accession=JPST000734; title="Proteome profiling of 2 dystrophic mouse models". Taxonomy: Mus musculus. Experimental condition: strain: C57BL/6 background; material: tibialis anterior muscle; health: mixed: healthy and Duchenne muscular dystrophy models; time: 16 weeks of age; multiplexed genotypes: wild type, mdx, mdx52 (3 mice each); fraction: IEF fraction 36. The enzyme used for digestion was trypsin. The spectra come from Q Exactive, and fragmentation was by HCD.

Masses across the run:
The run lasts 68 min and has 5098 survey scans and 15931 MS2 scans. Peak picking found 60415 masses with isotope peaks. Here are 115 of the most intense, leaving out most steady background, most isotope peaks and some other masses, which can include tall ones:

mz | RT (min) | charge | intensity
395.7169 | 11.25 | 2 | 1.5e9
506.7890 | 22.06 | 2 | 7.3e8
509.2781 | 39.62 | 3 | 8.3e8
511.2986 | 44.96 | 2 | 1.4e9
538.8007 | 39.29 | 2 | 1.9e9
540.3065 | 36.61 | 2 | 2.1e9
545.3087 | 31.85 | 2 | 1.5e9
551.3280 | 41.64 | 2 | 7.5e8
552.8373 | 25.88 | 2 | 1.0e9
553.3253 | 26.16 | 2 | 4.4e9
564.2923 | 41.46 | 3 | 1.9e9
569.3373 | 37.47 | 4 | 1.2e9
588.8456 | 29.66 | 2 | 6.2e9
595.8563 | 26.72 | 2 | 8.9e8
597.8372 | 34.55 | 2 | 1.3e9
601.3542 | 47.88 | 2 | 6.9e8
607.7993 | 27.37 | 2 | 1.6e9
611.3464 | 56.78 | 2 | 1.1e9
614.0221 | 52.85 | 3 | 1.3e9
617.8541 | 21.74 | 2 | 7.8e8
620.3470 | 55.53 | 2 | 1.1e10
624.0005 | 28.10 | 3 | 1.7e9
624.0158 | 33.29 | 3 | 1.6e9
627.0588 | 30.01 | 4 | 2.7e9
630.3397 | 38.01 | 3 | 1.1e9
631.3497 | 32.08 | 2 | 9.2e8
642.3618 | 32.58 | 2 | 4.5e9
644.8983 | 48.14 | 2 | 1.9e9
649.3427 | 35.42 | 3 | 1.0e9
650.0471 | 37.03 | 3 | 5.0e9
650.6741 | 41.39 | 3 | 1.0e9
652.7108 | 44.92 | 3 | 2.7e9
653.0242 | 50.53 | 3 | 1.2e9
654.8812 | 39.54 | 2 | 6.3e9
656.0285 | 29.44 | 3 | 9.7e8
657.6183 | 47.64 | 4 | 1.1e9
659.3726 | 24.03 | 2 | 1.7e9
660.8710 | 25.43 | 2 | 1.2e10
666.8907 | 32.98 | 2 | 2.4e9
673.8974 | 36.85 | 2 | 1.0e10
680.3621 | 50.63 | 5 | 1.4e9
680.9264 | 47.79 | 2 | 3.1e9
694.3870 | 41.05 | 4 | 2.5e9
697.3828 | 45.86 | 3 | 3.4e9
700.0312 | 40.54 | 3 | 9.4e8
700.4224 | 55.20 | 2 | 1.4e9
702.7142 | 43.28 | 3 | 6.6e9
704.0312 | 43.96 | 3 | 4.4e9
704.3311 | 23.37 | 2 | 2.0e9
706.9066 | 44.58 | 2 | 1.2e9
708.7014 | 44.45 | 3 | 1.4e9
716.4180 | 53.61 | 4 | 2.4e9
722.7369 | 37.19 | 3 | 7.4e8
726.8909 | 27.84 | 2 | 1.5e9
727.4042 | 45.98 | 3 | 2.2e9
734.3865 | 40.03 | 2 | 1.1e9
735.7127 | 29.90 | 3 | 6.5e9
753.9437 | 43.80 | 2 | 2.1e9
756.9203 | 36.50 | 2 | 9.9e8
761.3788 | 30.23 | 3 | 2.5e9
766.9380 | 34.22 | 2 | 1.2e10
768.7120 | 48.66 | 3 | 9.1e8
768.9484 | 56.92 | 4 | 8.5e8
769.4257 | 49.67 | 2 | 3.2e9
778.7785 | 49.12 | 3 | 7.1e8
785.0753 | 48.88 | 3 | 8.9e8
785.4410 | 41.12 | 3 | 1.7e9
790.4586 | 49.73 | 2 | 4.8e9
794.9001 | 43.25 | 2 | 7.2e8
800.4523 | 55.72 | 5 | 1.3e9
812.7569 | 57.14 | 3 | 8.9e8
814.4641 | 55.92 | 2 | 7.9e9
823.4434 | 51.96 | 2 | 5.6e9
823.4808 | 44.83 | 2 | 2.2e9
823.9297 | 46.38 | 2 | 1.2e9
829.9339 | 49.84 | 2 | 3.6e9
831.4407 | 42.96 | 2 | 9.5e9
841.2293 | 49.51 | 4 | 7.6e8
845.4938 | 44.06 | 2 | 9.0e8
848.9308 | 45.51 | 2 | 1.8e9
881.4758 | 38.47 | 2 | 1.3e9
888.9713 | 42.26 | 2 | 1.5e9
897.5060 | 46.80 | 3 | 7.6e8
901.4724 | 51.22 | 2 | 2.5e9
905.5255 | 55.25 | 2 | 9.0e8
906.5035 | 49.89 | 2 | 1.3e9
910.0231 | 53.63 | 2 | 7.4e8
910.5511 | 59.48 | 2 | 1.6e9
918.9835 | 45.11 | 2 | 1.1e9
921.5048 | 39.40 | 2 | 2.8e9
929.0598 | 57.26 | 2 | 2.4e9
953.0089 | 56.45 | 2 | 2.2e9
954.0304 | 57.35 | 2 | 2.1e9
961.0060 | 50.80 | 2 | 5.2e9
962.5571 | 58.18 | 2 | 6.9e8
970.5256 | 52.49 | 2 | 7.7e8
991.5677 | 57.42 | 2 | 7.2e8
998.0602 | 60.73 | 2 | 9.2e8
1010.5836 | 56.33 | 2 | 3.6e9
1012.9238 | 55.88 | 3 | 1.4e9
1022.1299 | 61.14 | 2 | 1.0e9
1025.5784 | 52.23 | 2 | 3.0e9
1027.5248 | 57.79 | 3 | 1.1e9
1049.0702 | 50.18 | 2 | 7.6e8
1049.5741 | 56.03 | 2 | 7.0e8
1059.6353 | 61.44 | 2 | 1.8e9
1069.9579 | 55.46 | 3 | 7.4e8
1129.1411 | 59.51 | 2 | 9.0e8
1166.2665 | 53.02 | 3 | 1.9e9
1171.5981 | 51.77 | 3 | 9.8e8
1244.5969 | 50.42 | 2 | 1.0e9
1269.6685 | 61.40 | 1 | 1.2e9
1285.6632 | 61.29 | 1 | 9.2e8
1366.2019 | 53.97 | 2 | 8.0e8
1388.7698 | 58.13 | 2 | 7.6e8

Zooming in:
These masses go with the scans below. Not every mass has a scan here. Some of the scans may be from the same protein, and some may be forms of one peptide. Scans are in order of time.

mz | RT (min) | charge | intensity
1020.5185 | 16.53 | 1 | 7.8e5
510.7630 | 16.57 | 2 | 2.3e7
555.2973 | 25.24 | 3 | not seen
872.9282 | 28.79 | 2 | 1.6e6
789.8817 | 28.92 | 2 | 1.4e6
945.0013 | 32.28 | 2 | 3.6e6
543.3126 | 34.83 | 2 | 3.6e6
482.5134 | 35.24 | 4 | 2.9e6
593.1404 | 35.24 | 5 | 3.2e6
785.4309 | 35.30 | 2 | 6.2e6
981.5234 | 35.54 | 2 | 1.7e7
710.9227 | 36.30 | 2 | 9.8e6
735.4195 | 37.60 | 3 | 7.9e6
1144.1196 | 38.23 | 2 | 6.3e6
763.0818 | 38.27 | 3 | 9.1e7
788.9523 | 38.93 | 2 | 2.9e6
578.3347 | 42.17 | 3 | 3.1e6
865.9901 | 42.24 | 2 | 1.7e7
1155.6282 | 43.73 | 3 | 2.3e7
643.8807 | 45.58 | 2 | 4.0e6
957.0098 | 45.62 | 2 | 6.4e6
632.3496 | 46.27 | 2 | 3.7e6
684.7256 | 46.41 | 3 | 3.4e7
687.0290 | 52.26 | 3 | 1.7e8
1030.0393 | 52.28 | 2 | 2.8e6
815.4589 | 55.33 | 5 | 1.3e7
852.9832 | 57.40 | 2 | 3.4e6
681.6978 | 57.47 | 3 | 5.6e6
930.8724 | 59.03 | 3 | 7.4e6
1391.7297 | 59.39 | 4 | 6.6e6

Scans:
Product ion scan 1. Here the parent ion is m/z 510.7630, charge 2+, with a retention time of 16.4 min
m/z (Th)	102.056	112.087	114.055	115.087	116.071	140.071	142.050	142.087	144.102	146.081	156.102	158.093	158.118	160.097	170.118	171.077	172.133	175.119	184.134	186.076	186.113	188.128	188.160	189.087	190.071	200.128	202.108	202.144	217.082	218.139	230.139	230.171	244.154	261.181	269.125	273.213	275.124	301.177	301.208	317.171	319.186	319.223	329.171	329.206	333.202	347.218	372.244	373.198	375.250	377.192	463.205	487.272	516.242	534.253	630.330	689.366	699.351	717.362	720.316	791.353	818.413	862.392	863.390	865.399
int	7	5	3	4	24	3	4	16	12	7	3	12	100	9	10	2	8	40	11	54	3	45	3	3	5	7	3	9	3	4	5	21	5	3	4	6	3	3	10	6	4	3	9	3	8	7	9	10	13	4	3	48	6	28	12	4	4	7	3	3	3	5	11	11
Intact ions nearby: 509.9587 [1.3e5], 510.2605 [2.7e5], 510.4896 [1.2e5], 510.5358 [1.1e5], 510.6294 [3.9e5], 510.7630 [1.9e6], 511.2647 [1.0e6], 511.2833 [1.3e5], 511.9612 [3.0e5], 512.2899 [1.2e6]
First choice: [TMT6plex]-AADE[Methyl]SER - 0.90
Protein: Tropomyosin beta chain (Tpm2, P58774) (or a close relative)
Assignments: 102.056 -> imm E, 112.087 -> imm R-17, 158.093 -> y1-17, 175.119 -> y1, 230.171 -> intact tag, 273.213 -> a1, 301.208 -> b1, 372.244 -> b2, 487.272 -> b3, 516.242 -> y4-18, 534.253 -> y4, 630.330 -> b4, 689.366 -> a5, 699.351 -> b5-18, 717.362 -> b5, 720.316 -> y6

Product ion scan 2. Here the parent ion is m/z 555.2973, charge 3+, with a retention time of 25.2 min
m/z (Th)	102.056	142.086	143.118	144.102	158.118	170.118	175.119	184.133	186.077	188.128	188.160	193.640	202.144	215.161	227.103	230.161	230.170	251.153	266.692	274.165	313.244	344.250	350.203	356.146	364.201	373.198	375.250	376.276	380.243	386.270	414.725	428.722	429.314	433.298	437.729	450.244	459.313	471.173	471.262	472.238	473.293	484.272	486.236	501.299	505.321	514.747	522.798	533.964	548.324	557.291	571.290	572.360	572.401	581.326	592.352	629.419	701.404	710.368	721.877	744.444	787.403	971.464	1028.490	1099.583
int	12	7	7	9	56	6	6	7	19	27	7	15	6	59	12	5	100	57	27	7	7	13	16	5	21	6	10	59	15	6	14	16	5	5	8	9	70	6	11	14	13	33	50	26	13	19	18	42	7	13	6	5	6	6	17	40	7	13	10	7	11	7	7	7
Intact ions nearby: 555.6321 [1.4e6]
First choice: [TMT6plex]-RDPEEDGLM[Oxidation]K[TMT6plex] - 0.99
Protein: Cohesin subunit SA-2 (Stag2, O35638)
Assignments: 102.056 -> imm E, 193.640 -> b1^2, 230.170 -> intact tag, 251.153 -> b2^2, 356.146 -> internal-PEE, 364.201 -> b4^2, 376.276 -> y1, 386.270 -> b1, 428.722 -> b5^2, 459.313 -> y2-64, 471.173 -> internal-DPEE, 484.272 -> b2-17, 486.236 -> b6^2, 501.299 -> b2, 514.747 -> b7^2, 533.964 -> parent-64^3, 571.290 -> b8^2, 572.401 -> y3-64, 581.326 -> b3-17, 629.419 -> y4-64, 710.368 -> b4-17, 744.444 -> y5-64, 971.464 -> b6, 1028.490 -> b7, 1099.583 -> y8-64

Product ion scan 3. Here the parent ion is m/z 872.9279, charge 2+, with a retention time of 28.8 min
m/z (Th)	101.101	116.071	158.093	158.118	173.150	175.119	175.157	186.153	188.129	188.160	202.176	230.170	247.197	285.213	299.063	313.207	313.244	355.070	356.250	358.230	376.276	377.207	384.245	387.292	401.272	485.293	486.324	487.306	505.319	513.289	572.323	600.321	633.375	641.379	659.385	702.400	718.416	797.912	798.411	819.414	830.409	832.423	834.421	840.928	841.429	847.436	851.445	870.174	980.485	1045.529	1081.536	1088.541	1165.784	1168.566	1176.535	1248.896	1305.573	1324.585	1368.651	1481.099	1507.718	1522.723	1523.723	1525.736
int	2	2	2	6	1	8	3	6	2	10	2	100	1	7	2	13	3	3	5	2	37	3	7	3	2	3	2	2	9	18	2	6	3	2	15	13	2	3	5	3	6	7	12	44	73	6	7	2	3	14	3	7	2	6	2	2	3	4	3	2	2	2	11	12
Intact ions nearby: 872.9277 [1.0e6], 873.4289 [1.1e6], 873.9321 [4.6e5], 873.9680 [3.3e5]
First choice: [TMT6plex]-M[Oxidation]AESTEW[Dioxidation]QEK[TMT6plex] - 0.90
Protein: Golgb1 protein (Golgb1, B2RWW2)
Assignments: 230.170 -> intact tag, 376.276 -> y1, 377.207 -> b1, 384.245 -> b2-64, 487.306 -> y2-18, 505.319 -> y2, 513.289 -> b3-64, 600.321 -> b4-64, 633.375 -> y3, 830.409 -> b6-64, 834.421 -> y4-17, 840.928 -> parent-64^2, 841.429 -> parent-64^2 isotope, 851.445 -> y4, 980.485 -> y5, 1081.536 -> y6, 1168.566 -> y7, 1176.535 -> b8-64, 1305.573 -> b9-64, 1368.651 -> y9

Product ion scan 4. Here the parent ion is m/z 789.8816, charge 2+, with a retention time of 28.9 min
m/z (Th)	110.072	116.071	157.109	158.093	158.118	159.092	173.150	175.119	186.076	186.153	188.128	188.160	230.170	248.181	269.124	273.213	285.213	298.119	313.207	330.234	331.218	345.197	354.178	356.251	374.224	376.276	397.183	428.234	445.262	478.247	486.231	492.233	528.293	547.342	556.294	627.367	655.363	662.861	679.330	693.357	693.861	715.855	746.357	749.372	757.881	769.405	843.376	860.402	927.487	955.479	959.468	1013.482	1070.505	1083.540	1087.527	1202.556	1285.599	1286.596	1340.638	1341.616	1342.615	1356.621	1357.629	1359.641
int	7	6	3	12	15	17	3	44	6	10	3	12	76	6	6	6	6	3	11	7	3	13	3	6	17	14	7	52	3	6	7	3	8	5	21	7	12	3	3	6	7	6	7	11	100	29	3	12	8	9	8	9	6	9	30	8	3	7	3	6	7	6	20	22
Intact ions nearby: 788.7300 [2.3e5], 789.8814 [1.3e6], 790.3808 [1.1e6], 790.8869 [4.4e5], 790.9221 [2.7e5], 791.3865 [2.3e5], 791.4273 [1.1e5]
First choice: [TMT6plex]-M[Oxidation]DQVNWQQER - 0.99
Protein: HBS1-like protein (Hbs1l, Q69ZS7)
Assignments: 157.109 -> y1-18, 158.093 -> y1-17, 159.092 -> imm W, 175.119 -> y1, 230.170 -> intact tag, 428.234 -> b2-64, 492.233 -> b2, 556.294 -> b3-64, 655.363 -> b4-64, 746.357 -> y5, 757.881 -> parent-64^2, 769.405 -> b5-64, 843.376 -> y6-17, 860.402 -> y6, 955.479 -> b6-64, 959.468 -> y7, 1070.505 -> y8-17, 1083.540 -> b7-64, 1087.527 -> y8, 1202.556 -> y9, 1340.638 -> b9-64

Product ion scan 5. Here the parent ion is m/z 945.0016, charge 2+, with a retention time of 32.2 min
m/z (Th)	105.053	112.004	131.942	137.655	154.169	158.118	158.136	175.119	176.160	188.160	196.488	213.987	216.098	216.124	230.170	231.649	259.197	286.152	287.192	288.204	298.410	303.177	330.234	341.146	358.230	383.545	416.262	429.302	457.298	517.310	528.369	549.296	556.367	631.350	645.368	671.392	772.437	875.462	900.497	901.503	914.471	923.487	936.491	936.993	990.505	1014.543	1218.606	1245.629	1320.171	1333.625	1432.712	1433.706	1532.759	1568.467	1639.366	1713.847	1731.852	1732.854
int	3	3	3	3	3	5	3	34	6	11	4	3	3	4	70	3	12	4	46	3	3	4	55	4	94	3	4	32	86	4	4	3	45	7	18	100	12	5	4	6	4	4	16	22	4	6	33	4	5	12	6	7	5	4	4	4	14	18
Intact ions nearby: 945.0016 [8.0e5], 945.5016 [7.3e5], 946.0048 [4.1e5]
First choice: [TMT6plex]-GAVVDTQNTEQTLQR - 0.99
Protein: Laminin subunit beta-2 (Lamb2, Q61292)
Assignments: 175.119 -> y1, 216.098 -> internal-NT, 230.170 -> intact tag, 259.197 -> a1, 286.152 -> y2-17, 287.192 -> b1, 303.177 -> y2, 330.234 -> a2, 358.230 -> b2, 416.262 -> y3, 429.302 -> a3, 457.298 -> b3, 517.310 -> y4, 528.369 -> a4, 556.367 -> b4, 645.368 -> y5, 671.392 -> b5, 772.437 -> b6, 875.462 -> y7, 900.497 -> b7, 936.491 -> parent-17^2, 936.993 -> parent-17^2 isotope, 1014.543 -> b8, 1218.606 -> y10, 1333.625 -> y11, 1432.712 -> y12, 1433.706 -> y12 isotope

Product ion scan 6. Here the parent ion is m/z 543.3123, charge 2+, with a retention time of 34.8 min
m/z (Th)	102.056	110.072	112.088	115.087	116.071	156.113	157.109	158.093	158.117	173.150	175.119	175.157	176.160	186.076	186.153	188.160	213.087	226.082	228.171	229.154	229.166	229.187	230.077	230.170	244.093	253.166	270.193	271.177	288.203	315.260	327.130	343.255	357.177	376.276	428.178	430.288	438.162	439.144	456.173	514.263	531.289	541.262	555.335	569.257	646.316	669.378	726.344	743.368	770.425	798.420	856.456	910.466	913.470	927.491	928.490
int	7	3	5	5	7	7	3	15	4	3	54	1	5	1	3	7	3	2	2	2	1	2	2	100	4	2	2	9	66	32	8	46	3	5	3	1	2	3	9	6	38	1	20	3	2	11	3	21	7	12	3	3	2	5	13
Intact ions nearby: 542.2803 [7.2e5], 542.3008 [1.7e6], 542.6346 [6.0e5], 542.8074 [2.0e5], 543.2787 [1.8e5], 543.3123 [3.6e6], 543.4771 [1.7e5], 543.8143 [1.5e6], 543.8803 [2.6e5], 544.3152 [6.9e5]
First choice: [TMT6plex]-LPDNELR - 0.99
Protein: Vasorin (Vasn, Q9CZT5)
Assignments: 102.056 -> imm E, 112.088 -> imm R-17, 157.109 -> y1-18, 158.093 -> y1-17, 175.119 -> y1, 213.087 -> internal-PD, 226.082 -> internal-NE-18, 230.077 -> internal-DN, 230.170 -> intact tag, 244.093 -> internal-NE, 270.193 -> y2-18, 271.177 -> y2-17, 288.203 -> y2, 315.260 -> a1, 327.130 -> internal-PDN, 343.255 -> b1, 357.177 -> internal-NEL, 456.173 -> internal-PDNE, 514.263 -> y4-17, 531.289 -> y4, 555.335 -> b3, 569.257 -> internal-PDNEL, 646.316 -> y5, 669.378 -> b4, 726.344 -> y6-17, 743.368 -> y6, 770.425 -> a5, 798.420 -> b5

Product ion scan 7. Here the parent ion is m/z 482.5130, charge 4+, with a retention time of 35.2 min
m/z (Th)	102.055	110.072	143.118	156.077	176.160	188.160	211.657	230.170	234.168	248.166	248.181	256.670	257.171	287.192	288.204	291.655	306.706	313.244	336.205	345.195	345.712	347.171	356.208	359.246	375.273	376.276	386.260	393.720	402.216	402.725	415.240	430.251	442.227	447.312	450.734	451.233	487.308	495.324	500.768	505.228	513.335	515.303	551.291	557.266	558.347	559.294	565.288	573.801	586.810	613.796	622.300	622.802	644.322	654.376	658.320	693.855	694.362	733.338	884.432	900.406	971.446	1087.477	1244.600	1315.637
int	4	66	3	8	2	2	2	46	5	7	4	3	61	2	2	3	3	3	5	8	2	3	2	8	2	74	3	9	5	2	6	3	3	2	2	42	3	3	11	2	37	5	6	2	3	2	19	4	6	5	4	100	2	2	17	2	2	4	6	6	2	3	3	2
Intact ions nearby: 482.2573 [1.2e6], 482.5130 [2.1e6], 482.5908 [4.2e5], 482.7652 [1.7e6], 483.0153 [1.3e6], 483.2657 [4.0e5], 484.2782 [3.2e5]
First choice: [TMT6plex]-DGLRDDVEDAVHK[TMT6plex] - 0.99
Protein: OTU domain-containing protein 3 (Otud3, B1AZ99)
Assignments: 102.055 -> imm E, 110.072 -> imm H, 230.170 -> intact tag, 257.171 -> y2^2, 306.706 -> y3^2, 336.205 -> b4^2, 345.195 -> b1, 359.246 -> y1-17, 376.276 -> y1, 393.720 -> b5^2, 402.216 -> b2, 442.227 -> b6-18^2, 451.233 -> b6^2, 487.308 -> a3, 495.324 -> y2-18, 500.768 -> b7^2, 513.335 -> y2, 515.303 -> b3, 565.288 -> b8^2, 613.796 -> b9-18^2, 622.802 -> b9^2, 654.376 -> b4-17, 658.320 -> b10^2, 884.432 -> b6-17, 1244.600 -> b9, 1315.637 -> b10

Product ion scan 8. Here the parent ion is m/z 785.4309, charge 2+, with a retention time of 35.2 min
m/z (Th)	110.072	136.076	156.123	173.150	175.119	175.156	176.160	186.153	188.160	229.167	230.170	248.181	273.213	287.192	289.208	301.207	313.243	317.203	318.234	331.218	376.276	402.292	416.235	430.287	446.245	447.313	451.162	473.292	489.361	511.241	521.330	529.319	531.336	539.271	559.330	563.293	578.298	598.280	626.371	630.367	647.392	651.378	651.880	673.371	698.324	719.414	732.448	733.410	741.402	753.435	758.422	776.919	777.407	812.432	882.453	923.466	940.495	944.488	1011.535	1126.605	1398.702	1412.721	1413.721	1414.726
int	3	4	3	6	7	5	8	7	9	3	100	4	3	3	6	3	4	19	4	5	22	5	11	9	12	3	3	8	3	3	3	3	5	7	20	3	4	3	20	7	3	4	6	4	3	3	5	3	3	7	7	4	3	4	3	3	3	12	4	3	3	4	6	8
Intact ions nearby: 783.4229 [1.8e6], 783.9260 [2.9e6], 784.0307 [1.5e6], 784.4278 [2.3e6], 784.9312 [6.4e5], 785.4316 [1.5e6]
First choice: [TMT6plex]-SLEAQADK[TMT6plex]YS - 0.99
Protein: Tropomyosin beta chain (Tpm2, P58774)
Assignments: 136.076 -> imm Y, 230.170 -> intact tag, 289.208 -> a1, 317.203 -> b1, 402.292 -> a2, 430.287 -> b2, 531.336 -> a3, 559.330 -> b3, 626.371 -> y3, 630.367 -> b4, 651.378 -> b8^2, 741.402 -> y4, 758.422 -> b5, 776.919 -> parent-17^2, 812.432 -> y5, 923.466 -> y6-17, 940.495 -> y6, 944.488 -> b7, 1011.535 -> y7

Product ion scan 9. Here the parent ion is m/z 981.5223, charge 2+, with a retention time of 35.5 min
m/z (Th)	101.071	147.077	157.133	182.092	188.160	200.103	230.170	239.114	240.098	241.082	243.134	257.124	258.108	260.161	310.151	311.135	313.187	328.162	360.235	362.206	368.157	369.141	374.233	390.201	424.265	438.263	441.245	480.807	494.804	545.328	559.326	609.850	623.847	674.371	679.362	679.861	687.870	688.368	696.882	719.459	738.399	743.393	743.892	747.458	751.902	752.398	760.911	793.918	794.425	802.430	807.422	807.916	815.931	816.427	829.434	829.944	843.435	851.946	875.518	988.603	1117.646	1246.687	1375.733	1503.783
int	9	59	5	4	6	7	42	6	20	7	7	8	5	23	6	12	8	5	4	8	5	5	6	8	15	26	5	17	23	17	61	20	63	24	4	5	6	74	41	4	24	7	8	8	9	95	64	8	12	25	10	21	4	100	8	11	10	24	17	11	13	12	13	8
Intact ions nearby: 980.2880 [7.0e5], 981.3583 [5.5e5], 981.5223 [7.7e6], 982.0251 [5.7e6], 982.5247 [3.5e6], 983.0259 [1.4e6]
First choice: [TMT6plex]-C[Carbamidomethyl]K[TMT6plex]QLEEEQQALQ - 0.99
Protein: Tropomyosin beta chain (Tpm2, P58774)
Assignments: 101.071 -> imm Q, 147.077 -> y1, 200.103 -> internal-QA, 230.170 -> intact tag, 240.098 -> internal-EQ-18, 243.134 -> y2-17, 257.124 -> internal-QQ, 258.108 -> internal-EQ, 260.161 -> y2, 313.187 -> y3-18, 328.162 -> internal-QQA, 362.206 -> a1, 390.201 -> b1, 441.245 -> y4-18, 623.847 -> b6^2, 679.362 -> b7-18^2, 679.861 -> b7-17^2, 688.368 -> b7^2, 719.459 -> a2, 743.393 -> b8-18^2, 743.892 -> b8-18^2 isotope, 747.458 -> b2, 752.398 -> b8^2, 807.422 -> b9-18^2, 807.916 -> b9-17^2, 816.427 -> b9^2, 843.435 -> b10-17^2, 851.946 -> b10^2, 875.518 -> b3, 988.603 -> b4, 1117.646 -> b5, 1246.687 -> b6, 1375.733 -> b7, 1503.783 -> b8

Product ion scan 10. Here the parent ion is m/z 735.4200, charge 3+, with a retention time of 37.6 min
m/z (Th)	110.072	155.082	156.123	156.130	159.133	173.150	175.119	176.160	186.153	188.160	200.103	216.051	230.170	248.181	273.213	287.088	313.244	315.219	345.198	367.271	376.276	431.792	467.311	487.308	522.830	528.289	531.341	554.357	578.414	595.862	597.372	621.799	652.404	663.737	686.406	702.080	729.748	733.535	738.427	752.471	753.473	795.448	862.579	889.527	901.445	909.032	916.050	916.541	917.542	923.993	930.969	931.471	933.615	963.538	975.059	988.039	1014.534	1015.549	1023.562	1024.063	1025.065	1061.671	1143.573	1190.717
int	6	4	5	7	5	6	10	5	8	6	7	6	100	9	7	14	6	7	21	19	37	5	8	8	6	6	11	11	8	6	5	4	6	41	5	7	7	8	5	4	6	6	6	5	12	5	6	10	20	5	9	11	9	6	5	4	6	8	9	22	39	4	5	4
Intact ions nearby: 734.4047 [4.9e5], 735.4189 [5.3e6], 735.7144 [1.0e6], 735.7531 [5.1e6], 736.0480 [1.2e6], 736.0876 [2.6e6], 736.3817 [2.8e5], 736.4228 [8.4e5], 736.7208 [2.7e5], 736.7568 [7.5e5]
First choice: [TMT6plex]-DAQEK[Succinyl]LEQAEK[TMT6plex]K[TMT6plex] - 0.85
Protein: Tropomyosin beta chain (Tpm2, P58774)
Assignments: 230.170 -> intact tag, 345.198 -> b1, 367.271 -> y2^2, 376.276 -> y1, 431.792 -> y3^2, 467.311 -> y4^2, 522.830 -> y5-17^2, 531.341 -> y5^2, 595.862 -> y6^2, 652.404 -> y7^2, 686.406 -> internal-QAEK[TMT6plex], 729.748 -> parent-17^3, 733.535 -> y2, 862.579 -> y3, 901.445 -> b5, 933.615 -> y4, 1014.534 -> b6, 1061.671 -> y5, 1143.573 -> b7, 1190.717 -> y6

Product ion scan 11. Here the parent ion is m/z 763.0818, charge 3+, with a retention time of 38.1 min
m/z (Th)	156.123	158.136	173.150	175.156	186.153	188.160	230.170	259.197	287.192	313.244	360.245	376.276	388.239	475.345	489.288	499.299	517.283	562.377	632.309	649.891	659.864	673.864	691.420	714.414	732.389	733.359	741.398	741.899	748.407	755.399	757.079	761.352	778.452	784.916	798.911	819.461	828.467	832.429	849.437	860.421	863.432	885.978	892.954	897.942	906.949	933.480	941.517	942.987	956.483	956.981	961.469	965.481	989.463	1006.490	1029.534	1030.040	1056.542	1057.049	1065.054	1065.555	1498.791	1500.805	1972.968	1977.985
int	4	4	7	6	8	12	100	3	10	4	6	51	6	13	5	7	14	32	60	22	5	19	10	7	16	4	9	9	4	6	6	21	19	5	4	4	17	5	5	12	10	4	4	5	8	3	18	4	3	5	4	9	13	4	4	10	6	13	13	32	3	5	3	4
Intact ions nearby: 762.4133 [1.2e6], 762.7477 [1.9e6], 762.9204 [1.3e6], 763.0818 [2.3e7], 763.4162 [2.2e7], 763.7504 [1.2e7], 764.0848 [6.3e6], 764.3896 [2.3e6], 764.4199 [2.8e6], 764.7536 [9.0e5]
First choice: [TMT6plex]-GTEDEVEK[TMT6plex]YSESVK[TMT6plex] - 0.99
Protein: Tropomyosin beta chain (Tpm2, P58774)
Assignments: 230.170 -> intact tag, 259.197 -> a1, 287.192 -> b1, 360.245 -> a2, 376.276 -> y1, 388.239 -> b2, 475.345 -> y2, 489.288 -> a3, 517.283 -> b3, 562.377 -> y3, 632.309 -> b4, 649.891 -> y7^2, 673.864 -> b8^2, 691.420 -> y4, 714.414 -> y8^2, 733.359 -> a5, 755.399 -> b9^2, 757.079 -> parent-18^3, 761.352 -> b5, 778.452 -> y5, 798.911 -> b10^2, 819.461 -> y10-18^2, 828.467 -> y10^2, 832.429 -> a6, 860.421 -> b6, 863.432 -> b11^2, 885.978 -> y11^2, 897.942 -> b12-18^2, 906.949 -> b12^2, 941.517 -> y6, 956.483 -> b13^2, 956.981 -> b13^2 isotope, 961.469 -> a7, 989.463 -> b7

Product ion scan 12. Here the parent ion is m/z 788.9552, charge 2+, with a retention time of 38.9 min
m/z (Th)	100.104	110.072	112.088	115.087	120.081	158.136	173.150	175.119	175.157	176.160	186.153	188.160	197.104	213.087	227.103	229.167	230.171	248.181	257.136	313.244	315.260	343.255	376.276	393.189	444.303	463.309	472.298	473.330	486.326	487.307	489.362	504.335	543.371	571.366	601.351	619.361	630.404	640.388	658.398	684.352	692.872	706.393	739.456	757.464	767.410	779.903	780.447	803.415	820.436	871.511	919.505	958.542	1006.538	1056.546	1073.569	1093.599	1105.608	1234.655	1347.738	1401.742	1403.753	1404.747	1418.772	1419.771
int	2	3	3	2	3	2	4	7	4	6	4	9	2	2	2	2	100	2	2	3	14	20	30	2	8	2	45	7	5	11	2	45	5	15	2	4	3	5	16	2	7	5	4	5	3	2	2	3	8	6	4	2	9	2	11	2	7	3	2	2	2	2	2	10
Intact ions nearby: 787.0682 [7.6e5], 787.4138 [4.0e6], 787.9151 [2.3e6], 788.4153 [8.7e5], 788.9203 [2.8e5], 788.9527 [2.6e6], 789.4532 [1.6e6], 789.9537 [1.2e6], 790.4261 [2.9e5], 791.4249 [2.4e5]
First choice: [TMT6plex]-LEVSVNSDQK[TMT6plex] - 0.99
Protein: Integrin alpha-V (Itgav, P43406)
Assignments: 230.171 -> intact tag, 315.260 -> a1, 343.255 -> b1, 376.276 -> y1, 444.303 -> a2, 472.298 -> b2, 486.326 -> y2-18, 487.307 -> y2-17, 504.335 -> y2, 543.371 -> a3, 571.366 -> b3, 601.351 -> y3-18, 619.361 -> y3, 630.404 -> a4, 640.388 -> b4-18, 658.398 -> b4, 706.393 -> y4, 739.456 -> b5-18, 757.464 -> b5, 780.447 -> parent-17^2, 803.415 -> y5-17, 820.436 -> y5, 871.511 -> b6, 919.505 -> y6, 958.542 -> b7, 1006.538 -> y7, 1056.546 -> b8-17, 1073.569 -> b8, 1105.608 -> y8, 1234.655 -> y9

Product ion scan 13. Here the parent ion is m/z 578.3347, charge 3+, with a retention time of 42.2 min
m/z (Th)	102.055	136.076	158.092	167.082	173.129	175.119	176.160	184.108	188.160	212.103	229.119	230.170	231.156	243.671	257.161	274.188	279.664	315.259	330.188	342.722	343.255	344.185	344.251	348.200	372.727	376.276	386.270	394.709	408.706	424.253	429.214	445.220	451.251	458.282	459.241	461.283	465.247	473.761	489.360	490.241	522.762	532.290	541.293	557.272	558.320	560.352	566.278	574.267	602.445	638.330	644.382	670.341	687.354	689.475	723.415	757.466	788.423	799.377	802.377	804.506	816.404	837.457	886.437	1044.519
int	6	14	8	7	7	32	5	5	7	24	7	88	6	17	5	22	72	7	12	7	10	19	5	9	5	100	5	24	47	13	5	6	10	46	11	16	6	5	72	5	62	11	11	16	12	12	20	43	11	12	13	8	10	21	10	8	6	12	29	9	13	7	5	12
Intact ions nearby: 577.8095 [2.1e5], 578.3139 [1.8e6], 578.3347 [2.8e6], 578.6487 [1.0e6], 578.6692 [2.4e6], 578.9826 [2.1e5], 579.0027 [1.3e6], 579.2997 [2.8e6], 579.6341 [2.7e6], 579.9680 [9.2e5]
First choice: [TMT6plex]-RGDEELDSLIK[TMT6plex] - 0.99
Protein: Histone H2A.Z (H2az1, P0C0S6) (or a close relative)
Assignments: 102.055 -> imm E, 229.119 -> internal-LD, 230.170 -> intact tag, 279.664 -> b3^2, 344.185 -> b4^2, 376.276 -> y1, 386.270 -> b1, 408.706 -> b5^2, 465.247 -> b6^2, 489.360 -> y2, 522.762 -> b7^2, 541.293 -> b3-17, 557.272 -> b8-18^2, 558.320 -> b3, 566.278 -> b8^2, 602.445 -> y3, 670.341 -> b4-17, 689.475 -> y4, 799.377 -> b5-17, 804.506 -> y5, 816.404 -> b5, 1044.519 -> b7

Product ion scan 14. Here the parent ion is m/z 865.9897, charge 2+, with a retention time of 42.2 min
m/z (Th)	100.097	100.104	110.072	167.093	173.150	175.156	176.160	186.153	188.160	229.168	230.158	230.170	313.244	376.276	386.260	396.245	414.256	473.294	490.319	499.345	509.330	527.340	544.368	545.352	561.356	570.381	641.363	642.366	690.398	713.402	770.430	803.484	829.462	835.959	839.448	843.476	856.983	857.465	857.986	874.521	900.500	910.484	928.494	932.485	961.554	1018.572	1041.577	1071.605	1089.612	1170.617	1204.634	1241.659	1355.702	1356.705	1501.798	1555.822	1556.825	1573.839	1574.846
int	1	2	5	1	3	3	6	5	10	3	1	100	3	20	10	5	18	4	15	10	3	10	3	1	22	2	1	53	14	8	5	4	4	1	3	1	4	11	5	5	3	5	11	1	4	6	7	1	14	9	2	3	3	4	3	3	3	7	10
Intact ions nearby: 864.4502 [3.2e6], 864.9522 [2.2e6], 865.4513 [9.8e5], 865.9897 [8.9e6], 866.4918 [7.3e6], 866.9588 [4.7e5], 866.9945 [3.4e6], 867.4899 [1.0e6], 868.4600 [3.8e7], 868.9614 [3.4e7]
First choice: [TMT6plex]-PSLDAGSAIEANK[TMT6plex] - 0.99
Protein: Isoform 2 of Sarcalumenin (Srl, Q7TQ48-1)
Assignments: 230.170 -> intact tag, 376.276 -> y1, 386.260 -> a2, 396.245 -> b2-18, 414.256 -> b2, 473.294 -> y2-17, 490.319 -> y2, 499.345 -> a3, 509.330 -> b3-18, 527.340 -> b3, 561.356 -> y3, 642.366 -> b4, 690.398 -> y4, 713.402 -> b5, 770.430 -> b6, 803.484 -> y5, 829.462 -> a7, 839.448 -> b7-18, 856.983 -> parent-18^2, 857.465 -> b7, 874.521 -> y6, 900.500 -> a8, 910.484 -> b8-18, 928.494 -> b8, 961.554 -> y7, 1018.572 -> y8, 1041.577 -> b9, 1071.605 -> y9-18, 1089.612 -> y9, 1170.617 -> b10, 1204.634 -> y10, 1241.659 -> b11, 1355.702 -> b12, 1356.705 -> b12 isotope

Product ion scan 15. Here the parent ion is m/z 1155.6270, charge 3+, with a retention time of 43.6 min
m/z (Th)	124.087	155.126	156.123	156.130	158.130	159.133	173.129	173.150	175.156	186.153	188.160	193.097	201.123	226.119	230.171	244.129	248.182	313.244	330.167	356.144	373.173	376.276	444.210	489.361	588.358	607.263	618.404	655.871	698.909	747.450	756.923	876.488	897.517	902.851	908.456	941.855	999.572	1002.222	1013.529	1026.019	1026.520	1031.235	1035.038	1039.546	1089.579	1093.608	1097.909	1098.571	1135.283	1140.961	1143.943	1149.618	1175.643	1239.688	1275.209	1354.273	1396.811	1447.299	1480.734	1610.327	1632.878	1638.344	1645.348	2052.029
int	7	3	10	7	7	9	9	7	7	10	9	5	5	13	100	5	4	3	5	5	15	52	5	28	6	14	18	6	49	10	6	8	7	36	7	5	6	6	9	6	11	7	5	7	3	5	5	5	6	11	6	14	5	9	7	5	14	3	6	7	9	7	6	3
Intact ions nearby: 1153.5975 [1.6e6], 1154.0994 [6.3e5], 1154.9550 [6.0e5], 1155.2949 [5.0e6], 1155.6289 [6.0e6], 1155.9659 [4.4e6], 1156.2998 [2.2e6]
First choice: [TMT6plex]-SLIASE[Methyl]E[Methyl]EYSTK[TMT6plex]EDK[TMT6plex]YEEEIK[TMT6plex] - 0.25; alternatively [TMT6plex]-SLIASE[Methyl]EE[Methyl]YSTK[TMT6plex]EDK[TMT6plex]YEEEIK[TMT6plex] - 0.25; alternatively [TMT6plex]-SLIASEE[Methyl]E[Methyl]YSTK[TMT6plex]EDK[TMT6plex]YEEEIK[TMT6plex] - 0.25
Protein: a variant or close relative of Tropomyosin beta chain (Tpm2, P58774)
Assignments under the best match: 230.171 -> intact tag, 376.276 -> y1, 489.361 -> y2, 588.358 -> internal-TK[TMT6plex]E, 618.404 -> y3, 698.909 -> y7^2, 747.450 -> y4, 876.488 -> y5, 999.572 -> y10^2, 1026.520 -> b14-17^2, 1035.038 -> b14^2, 1039.546 -> y6, 1093.608 -> y12^2, 1149.618 -> parent-18^3, 1396.811 -> y7, 2052.029 -> b14-17

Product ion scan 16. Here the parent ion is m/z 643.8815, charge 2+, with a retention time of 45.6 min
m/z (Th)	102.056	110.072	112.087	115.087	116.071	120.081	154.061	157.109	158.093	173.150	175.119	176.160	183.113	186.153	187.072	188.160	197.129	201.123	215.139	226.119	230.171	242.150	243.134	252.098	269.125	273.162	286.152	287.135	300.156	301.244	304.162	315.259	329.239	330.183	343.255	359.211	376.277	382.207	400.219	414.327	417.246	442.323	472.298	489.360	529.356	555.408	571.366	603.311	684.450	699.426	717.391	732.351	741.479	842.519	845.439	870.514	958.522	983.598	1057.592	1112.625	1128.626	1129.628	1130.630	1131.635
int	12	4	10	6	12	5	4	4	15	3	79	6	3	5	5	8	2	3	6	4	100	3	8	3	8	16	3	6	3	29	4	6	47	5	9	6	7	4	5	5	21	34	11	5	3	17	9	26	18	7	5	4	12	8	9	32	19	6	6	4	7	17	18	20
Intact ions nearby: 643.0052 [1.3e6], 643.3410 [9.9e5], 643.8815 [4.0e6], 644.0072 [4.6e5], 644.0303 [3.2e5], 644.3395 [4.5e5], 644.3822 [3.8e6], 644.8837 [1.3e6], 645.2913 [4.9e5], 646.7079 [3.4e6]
First choice: [TMT6plex]-VILEGELER - 0.99
Protein: Tropomyosin beta chain (Tpm2, P58774)
Assignments: 102.056 -> imm E, 112.087 -> imm R-17, 157.109 -> y1-18, 158.093 -> y1-17, 175.119 -> y1, 187.072 -> internal-EG, 215.139 -> internal-LE-28, 230.171 -> intact tag, 243.134 -> internal-LE, 286.152 -> y2-18, 287.135 -> y2-17, 300.156 -> internal-LEG, 301.244 -> a1, 304.162 -> y2, 329.239 -> b1, 400.219 -> y3-17, 414.327 -> a2, 417.246 -> y3, 442.323 -> b2, 555.408 -> b3, 603.311 -> y5, 684.450 -> b4, 732.351 -> y6, 741.479 -> b5, 842.519 -> a6, 845.439 -> y7, 870.514 -> b6, 958.522 -> y8, 983.598 -> b7

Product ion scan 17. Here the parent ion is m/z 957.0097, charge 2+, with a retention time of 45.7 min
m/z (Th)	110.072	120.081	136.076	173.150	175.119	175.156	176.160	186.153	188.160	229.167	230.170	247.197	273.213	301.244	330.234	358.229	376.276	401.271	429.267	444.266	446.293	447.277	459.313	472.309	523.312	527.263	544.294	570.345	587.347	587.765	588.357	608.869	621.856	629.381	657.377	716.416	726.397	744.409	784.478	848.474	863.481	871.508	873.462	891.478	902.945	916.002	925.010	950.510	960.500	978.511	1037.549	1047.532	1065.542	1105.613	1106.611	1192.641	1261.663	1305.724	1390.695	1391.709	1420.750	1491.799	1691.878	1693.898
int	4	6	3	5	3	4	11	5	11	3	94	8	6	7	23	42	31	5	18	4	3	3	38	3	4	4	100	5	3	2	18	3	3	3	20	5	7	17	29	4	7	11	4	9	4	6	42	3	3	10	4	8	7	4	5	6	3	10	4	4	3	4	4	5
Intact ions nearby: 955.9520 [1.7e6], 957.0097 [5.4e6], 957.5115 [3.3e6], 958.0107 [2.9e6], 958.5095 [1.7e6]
First choice: [TMT6plex]-QADLSFSSPVEM[Oxidation]K[TMT6plex] - 0.99
Protein: Heterogeneous nuclear ribonucleoproteins C1/C2 (Hnrnpc, Q9Z204)
Assignments: 120.081 -> imm F, 230.170 -> intact tag, 330.234 -> a1, 358.229 -> b1, 376.276 -> y1, 401.271 -> a2, 429.267 -> b2, 459.313 -> y2-64, 523.312 -> y2, 527.263 -> b3-17, 544.294 -> b3, 588.357 -> y3-64, 629.381 -> a4, 657.377 -> b4, 716.416 -> a5, 726.397 -> b5-18, 744.409 -> b5, 784.478 -> y5-64, 848.474 -> y5, 863.481 -> a6, 871.508 -> y6-64, 873.462 -> b6-18, 891.478 -> b6, 925.010 -> parent-64^2, 950.510 -> a7, 960.500 -> b7-18, 978.511 -> b7, 1037.549 -> a8, 1047.532 -> b8-18, 1065.542 -> b8, 1105.613 -> y8-64, 1106.611 -> y8-64 isotope, 1192.641 -> y9-64, 1261.663 -> b10, 1305.724 -> y10-64, 1390.695 -> b11, 1391.709 -> b11 isotope, 1420.750 -> y11-64, 1491.799 -> y12-64

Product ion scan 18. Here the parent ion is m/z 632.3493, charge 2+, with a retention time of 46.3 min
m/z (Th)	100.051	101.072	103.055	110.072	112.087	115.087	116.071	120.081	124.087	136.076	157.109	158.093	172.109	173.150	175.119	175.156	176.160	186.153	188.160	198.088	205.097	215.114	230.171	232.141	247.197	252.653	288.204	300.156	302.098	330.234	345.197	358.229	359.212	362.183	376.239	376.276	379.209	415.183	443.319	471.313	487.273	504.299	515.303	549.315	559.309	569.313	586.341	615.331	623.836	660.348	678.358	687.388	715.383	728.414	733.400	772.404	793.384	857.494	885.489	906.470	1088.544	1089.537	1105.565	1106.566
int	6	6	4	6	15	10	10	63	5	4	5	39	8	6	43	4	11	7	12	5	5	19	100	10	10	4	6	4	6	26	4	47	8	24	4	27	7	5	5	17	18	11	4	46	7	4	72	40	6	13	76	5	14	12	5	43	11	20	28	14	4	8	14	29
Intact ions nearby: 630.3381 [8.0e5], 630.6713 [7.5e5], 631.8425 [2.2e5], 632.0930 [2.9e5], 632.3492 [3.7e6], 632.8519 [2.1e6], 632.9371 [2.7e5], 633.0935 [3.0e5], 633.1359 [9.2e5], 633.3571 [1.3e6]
First choice: [TMT6plex]-QLDEGLFGR - 0.99
Protein: Vasorin (Vasn, Q9CZT5)
Assignments: 101.072 -> imm Q, 112.087 -> imm R-17, 120.081 -> imm F, 157.109 -> y1-18, 158.093 -> y1-17, 175.119 -> y1, 205.097 -> internal-FG, 215.114 -> y2-17, 230.171 -> intact tag, 232.141 -> y2, 300.156 -> internal-EGL, 302.098 -> internal-DEG, 330.234 -> a1, 358.229 -> b1, 362.183 -> y3-17, 379.209 -> y3, 415.183 -> internal-LDEG, 443.319 -> a2, 471.313 -> b2, 549.315 -> y5, 569.313 -> b3-17, 586.341 -> b3, 623.836 -> parent-17^2, 660.348 -> y6-18, 678.358 -> y6, 687.388 -> a4, 715.383 -> b4, 772.404 -> b5, 793.384 -> y7, 857.494 -> a6, 885.489 -> b6, 906.470 -> y8

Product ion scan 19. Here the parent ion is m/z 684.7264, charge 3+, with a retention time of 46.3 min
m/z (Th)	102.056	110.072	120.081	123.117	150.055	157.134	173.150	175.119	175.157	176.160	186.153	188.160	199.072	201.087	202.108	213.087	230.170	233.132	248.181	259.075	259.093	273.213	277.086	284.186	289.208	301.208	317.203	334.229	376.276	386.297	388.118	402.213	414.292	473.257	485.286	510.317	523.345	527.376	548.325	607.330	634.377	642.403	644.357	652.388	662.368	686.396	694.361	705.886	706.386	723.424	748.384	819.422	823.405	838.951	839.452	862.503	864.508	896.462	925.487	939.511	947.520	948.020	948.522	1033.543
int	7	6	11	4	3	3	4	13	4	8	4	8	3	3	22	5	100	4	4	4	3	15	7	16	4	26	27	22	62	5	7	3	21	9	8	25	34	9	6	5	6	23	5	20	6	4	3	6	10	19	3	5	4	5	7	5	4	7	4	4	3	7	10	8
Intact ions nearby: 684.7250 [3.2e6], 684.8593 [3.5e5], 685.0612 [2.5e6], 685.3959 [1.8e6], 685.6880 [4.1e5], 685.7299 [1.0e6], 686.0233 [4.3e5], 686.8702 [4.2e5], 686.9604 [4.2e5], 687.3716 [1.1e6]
First choice: [TMT6plex]-ALLDFEDK[TMT6plex]NGDK[TMT6plex] - 0.99
Protein: Major vault protein (Mvp, Q9EQK5)
Assignments: 102.056 -> imm E, 120.081 -> imm F, 230.170 -> intact tag, 273.213 -> a1, 301.208 -> b1, 376.276 -> y1, 386.297 -> a2, 414.292 -> b2, 510.317 -> y5^2, 527.376 -> b3, 548.325 -> y3, 642.403 -> b4, 644.357 -> y4-18, 662.368 -> y4, 705.886 -> y8^2, 706.386 -> y8^2 isotope, 838.951 -> b11^2, 839.452 -> b11^2 isotope, 1033.543 -> b7
Further peaks fit a co-eluting peptide: [TMT6plex]-AGDFGAAFVER (2+), giving 175.119 -> y1, 473.257 -> b3, 748.384 -> b6, 819.422 -> b7, 896.462 -> y8

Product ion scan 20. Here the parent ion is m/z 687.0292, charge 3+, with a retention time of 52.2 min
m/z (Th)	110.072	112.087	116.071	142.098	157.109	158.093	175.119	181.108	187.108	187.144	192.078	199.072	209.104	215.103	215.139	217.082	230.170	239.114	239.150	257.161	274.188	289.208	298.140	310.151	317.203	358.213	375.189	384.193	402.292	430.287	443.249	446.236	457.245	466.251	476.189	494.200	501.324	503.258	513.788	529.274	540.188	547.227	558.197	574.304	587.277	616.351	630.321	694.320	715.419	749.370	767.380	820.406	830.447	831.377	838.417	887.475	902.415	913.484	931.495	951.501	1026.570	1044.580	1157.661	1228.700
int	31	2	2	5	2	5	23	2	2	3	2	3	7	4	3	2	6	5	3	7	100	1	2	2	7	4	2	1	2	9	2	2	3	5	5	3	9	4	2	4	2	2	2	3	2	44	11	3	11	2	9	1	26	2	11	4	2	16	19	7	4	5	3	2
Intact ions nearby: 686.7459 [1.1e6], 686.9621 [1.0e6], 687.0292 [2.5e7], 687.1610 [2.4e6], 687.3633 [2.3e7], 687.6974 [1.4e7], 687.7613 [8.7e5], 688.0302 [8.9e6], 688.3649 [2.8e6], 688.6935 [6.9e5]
First choice: [TMT6plex]-SLADVDTILAHTM[Oxidation]GDVR - 0.99
Protein: Laminin subunit beta-2 (Lamb2, Q61292)
Assignments: 110.072 -> imm H, 112.087 -> imm R-17, 157.109 -> y1-18, 158.093 -> y1-17, 175.119 -> y1, 181.108 -> internal-AH-28, 187.108 -> internal-DV-28, 187.144 -> internal-TI-28, 199.072 -> internal-DT-18, 209.104 -> internal-AH, 215.103 -> internal-DV, 215.139 -> internal-TI, 217.082 -> internal-DT, 230.170 -> intact tag, 239.114 -> internal-HT, 257.161 -> y2-17, 274.188 -> y2, 289.208 -> a1, 310.151 -> internal-AHT, 317.203 -> b1, 402.292 -> a2, 430.287 -> b2, 443.249 -> internal-DTIL, 446.236 -> y4, 501.324 -> b3, 529.274 -> y5-64, 616.351 -> b4, 630.321 -> y6-64, 694.320 -> y6, 715.419 -> b5, 767.380 -> y7-64, 830.447 -> b6, 831.377 -> y7, 838.417 -> y8-64, 902.415 -> y8, 913.484 -> b7-18, 931.495 -> b7, 951.501 -> y9-64, 1026.570 -> b8-18, 1044.580 -> b8, 1157.661 -> b9, 1228.700 -> b10

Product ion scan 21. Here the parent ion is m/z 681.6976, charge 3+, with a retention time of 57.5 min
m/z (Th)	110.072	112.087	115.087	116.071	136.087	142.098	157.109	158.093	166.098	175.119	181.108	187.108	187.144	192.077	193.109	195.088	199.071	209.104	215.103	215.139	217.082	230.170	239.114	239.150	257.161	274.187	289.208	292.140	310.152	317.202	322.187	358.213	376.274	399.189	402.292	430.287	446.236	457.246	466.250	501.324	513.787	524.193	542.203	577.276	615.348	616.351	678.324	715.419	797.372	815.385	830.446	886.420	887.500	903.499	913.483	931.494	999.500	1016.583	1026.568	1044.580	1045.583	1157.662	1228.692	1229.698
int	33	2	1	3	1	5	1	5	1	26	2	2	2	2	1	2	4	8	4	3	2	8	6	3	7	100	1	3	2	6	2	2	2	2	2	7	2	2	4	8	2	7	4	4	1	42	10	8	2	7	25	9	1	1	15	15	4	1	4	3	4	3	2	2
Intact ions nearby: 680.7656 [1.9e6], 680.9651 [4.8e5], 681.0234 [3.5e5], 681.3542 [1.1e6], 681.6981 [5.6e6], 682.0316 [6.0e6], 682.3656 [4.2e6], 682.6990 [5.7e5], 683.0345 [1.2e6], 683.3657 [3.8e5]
Compared with scan 20, the neutral mass is about 15.99 Da lighter. Recurring here: that scan's b6, b7, b8, b9, b10, y1, y2 and y4. Shifted by that mass: that scan's y6 to 678.324, y7 to 815.385, y8 to 886.420.
First choice: [TMT6plex]-SLADVDTILAHTMGDVR - 0.99
Protein: Laminin subunit beta-2 (Lamb2, Q61292)
Assignments: 110.072 -> imm H, 112.087 -> imm R-17, 157.109 -> y1-18, 158.093 -> y1-17, 175.119 -> y1, 181.108 -> internal-AH-28, 187.108 -> internal-DV-28, 187.144 -> internal-TI-28, 199.071 -> internal-DT-18, 209.104 -> internal-AH, 215.103 -> internal-DV, 215.139 -> internal-TI, 217.082 -> internal-DT, 230.170 -> intact tag, 239.114 -> internal-HT, 257.161 -> y2-17, 274.187 -> y2, 289.208 -> a1, 292.140 -> internal-AHT-18, 310.152 -> internal-AHT, 317.202 -> b1, 322.187 -> internal-LAH, 399.189 -> y7-18^2, 402.292 -> a2, 430.287 -> b2, 446.236 -> y4, 501.324 -> b3, 577.276 -> y5, 616.351 -> b4, 678.324 -> y6, 715.419 -> b5, 797.372 -> y7-18, 815.385 -> y7, 830.446 -> b6, 886.420 -> y8, 903.499 -> a7, 913.483 -> b7-18, 931.494 -> b7, 999.500 -> y9, 1016.583 -> a8, 1026.568 -> b8-18, 1044.580 -> b8, 1045.583 -> b8 isotope, 1157.662 -> b9, 1228.692 -> b10, 1229.698 -> b10 isotope

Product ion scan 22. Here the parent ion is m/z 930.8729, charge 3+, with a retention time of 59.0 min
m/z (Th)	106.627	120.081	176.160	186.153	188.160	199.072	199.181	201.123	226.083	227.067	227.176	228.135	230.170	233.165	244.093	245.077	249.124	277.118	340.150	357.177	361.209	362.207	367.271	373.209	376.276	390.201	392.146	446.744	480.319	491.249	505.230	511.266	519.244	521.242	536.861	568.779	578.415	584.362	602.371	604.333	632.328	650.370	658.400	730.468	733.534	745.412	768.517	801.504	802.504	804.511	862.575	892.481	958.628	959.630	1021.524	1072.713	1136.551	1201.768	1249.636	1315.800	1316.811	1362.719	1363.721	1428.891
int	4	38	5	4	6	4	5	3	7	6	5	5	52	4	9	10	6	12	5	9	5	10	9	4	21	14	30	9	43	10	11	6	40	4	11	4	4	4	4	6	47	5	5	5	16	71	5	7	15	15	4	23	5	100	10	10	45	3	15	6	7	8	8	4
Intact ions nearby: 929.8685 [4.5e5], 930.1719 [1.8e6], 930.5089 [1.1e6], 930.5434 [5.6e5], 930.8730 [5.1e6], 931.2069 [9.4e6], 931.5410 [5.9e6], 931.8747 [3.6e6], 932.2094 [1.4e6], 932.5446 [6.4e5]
First choice: [TMT6plex]-C[Carbamidomethyl]EILFEDLLLNEIPEK[TMT6plex]K[TMT6plex] - 0.99
Protein: Protein odr-4 homolog (Odr4, Q4PJX1)
Assignments: 120.081 -> imm F, 199.181 -> internal-IL-28, 226.083 -> internal-NE-18, 227.067 -> internal-ED-18, 227.176 -> internal-IL, 228.135 -> internal-LN, 230.170 -> intact tag, 244.093 -> internal-NE, 245.077 -> internal-ED, 249.124 -> internal-FE-28, 277.118 -> internal-FE, 357.177 -> internal-LNE, 362.207 -> a1, 367.271 -> y2^2, 376.276 -> y1, 390.201 -> b1, 392.146 -> internal-FED, 480.319 -> y4^2, 491.249 -> a2, 505.230 -> internal-LFED, 519.244 -> b2, 536.861 -> y5^2, 584.362 -> internal-PEK[TMT6plex], 604.333 -> a3, 632.328 -> b3, 658.400 -> y7^2, 733.534 -> y2, 745.412 -> b4, 862.575 -> y3, 892.481 -> b5, 959.630 -> y4, 1021.524 -> b6, 1072.713 -> y5, 1136.551 -> b7, 1249.636 -> b8, 1315.800 -> y7, 1316.811 -> y7 isotope, 1362.719 -> b9, 1363.721 -> b9 isotope, 1428.891 -> y8

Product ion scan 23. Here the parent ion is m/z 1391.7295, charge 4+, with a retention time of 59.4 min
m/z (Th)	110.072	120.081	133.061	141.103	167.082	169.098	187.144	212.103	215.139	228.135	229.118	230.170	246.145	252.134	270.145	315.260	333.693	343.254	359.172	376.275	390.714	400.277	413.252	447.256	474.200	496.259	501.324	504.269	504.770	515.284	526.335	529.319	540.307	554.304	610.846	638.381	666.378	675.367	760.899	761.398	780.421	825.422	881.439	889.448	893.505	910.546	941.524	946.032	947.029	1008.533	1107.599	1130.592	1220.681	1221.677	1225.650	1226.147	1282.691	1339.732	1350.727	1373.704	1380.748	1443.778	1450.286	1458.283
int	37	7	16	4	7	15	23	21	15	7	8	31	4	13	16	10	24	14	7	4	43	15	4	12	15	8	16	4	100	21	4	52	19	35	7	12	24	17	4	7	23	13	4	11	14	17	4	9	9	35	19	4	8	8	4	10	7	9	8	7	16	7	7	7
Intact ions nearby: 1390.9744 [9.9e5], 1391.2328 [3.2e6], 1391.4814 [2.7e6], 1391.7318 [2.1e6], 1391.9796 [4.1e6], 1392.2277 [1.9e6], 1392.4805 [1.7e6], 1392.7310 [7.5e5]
First choice: unidentified

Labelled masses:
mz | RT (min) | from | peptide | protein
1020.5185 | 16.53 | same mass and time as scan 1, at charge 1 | [TMT6plex]-AADE[Methyl]SER | Tpm2 (or a close relative)
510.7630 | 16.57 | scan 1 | [TMT6plex]-AADE[Methyl]SER | Tpm2 (or a close relative)
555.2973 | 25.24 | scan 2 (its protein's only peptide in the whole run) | [TMT6plex]-RDPEEDGLM[Oxidation]K[TMT6plex] | Stag2 (rests on one peptide)
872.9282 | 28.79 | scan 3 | [TMT6plex]-M[Oxidation]AESTEW[Dioxidation]QEK[TMT6plex] | Golgb1
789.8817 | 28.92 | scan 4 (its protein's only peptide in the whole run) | [TMT6plex]-M[Oxidation]DQVNWQQER | Hbs1l (rests on one peptide)
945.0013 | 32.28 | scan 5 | [TMT6plex]-GAVVDTQNTEQTLQR | Lamb2
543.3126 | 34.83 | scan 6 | [TMT6plex]-LPDNELR | Vasn
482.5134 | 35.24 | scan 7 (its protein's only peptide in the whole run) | [TMT6plex]-DGLRDDVEDAVHK[TMT6plex] | Otud3 (rests on one peptide)
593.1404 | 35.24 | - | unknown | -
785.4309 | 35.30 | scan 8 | [TMT6plex]-SLEAQADK[TMT6plex]YS | Tpm2
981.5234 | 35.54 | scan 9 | [TMT6plex]-C[Carbamidomethyl]K[TMT6plex]QLEEEQQALQ | Tpm2
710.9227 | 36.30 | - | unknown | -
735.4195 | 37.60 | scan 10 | [TMT6plex]-DAQEK[Succinyl]LEQAEK[TMT6plex]K[TMT6plex] | Tpm2
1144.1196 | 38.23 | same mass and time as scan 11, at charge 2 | [TMT6plex]-GTEDEVEK[TMT6plex]YSESVK[TMT6plex] | Tpm2
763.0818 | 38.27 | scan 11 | [TMT6plex]-GTEDEVEK[TMT6plex]YSESVK[TMT6plex] | Tpm2
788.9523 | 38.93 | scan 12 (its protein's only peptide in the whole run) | [TMT6plex]-LEVSVNSDQK[TMT6plex] | Itgav (rests on one peptide)
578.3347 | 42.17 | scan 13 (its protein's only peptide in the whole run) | [TMT6plex]-RGDEELDSLIK[TMT6plex] | H2az1 (or a close relative) (rests on one peptide)
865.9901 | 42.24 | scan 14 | [TMT6plex]-PSLDAGSAIEANK[TMT6plex] | Srl
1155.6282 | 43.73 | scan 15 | [TMT6plex]-SLIASE[Methyl]E[Methyl]EYSTK[TMT6plex]EDK[TMT6plex]YEEEIK[TMT6plex] (site uncertain) | a variant or close relative of Tpm2
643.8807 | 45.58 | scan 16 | [TMT6plex]-VILEGELER | Tpm2
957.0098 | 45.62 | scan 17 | [TMT6plex]-QADLSFSSPVEM[Oxidation]K[TMT6plex] | Hnrnpc
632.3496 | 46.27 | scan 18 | [TMT6plex]-QLDEGLFGR | Vasn
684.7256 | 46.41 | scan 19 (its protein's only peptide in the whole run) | [TMT6plex]-ALLDFEDK[TMT6plex]NGDK[TMT6plex] | Mvp (rests on one peptide)
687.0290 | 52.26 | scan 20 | [TMT6plex]-SLADVDTILAHTM[Oxidation]GDVR | Lamb2
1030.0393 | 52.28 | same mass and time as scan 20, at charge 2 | [TMT6plex]-SLADVDTILAHTM[Oxidation]GDVR | Lamb2
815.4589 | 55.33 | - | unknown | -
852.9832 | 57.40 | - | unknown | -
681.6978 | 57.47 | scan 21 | [TMT6plex]-SLADVDTILAHTMGDVR | Lamb2
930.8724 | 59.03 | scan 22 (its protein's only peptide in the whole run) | [TMT6plex]-C[Carbamidomethyl]EILFEDLLLNEIPEK[TMT6plex]K[TMT6plex] | Odr4 (rests on one peptide)
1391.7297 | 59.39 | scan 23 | unknown | -

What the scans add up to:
- Scans 1, 8, 9, 10, 11, 15 and 16: 7 peptides of Tropomyosin beta chain (Tpm2, P58774) or of its close relatives.
- Scans 5, 20 and 21: 2 peptides of Laminin subunit beta-2 (Lamb2, Q61292). These scans cover residues 1566-1582 and 1628-1642 of its 1799 residues.
- Scans 6 and 18: 2 peptides of Vasorin (Vasn, Q9CZT5). These scans cover residues 156-162 and 207-215 of its 673 residues.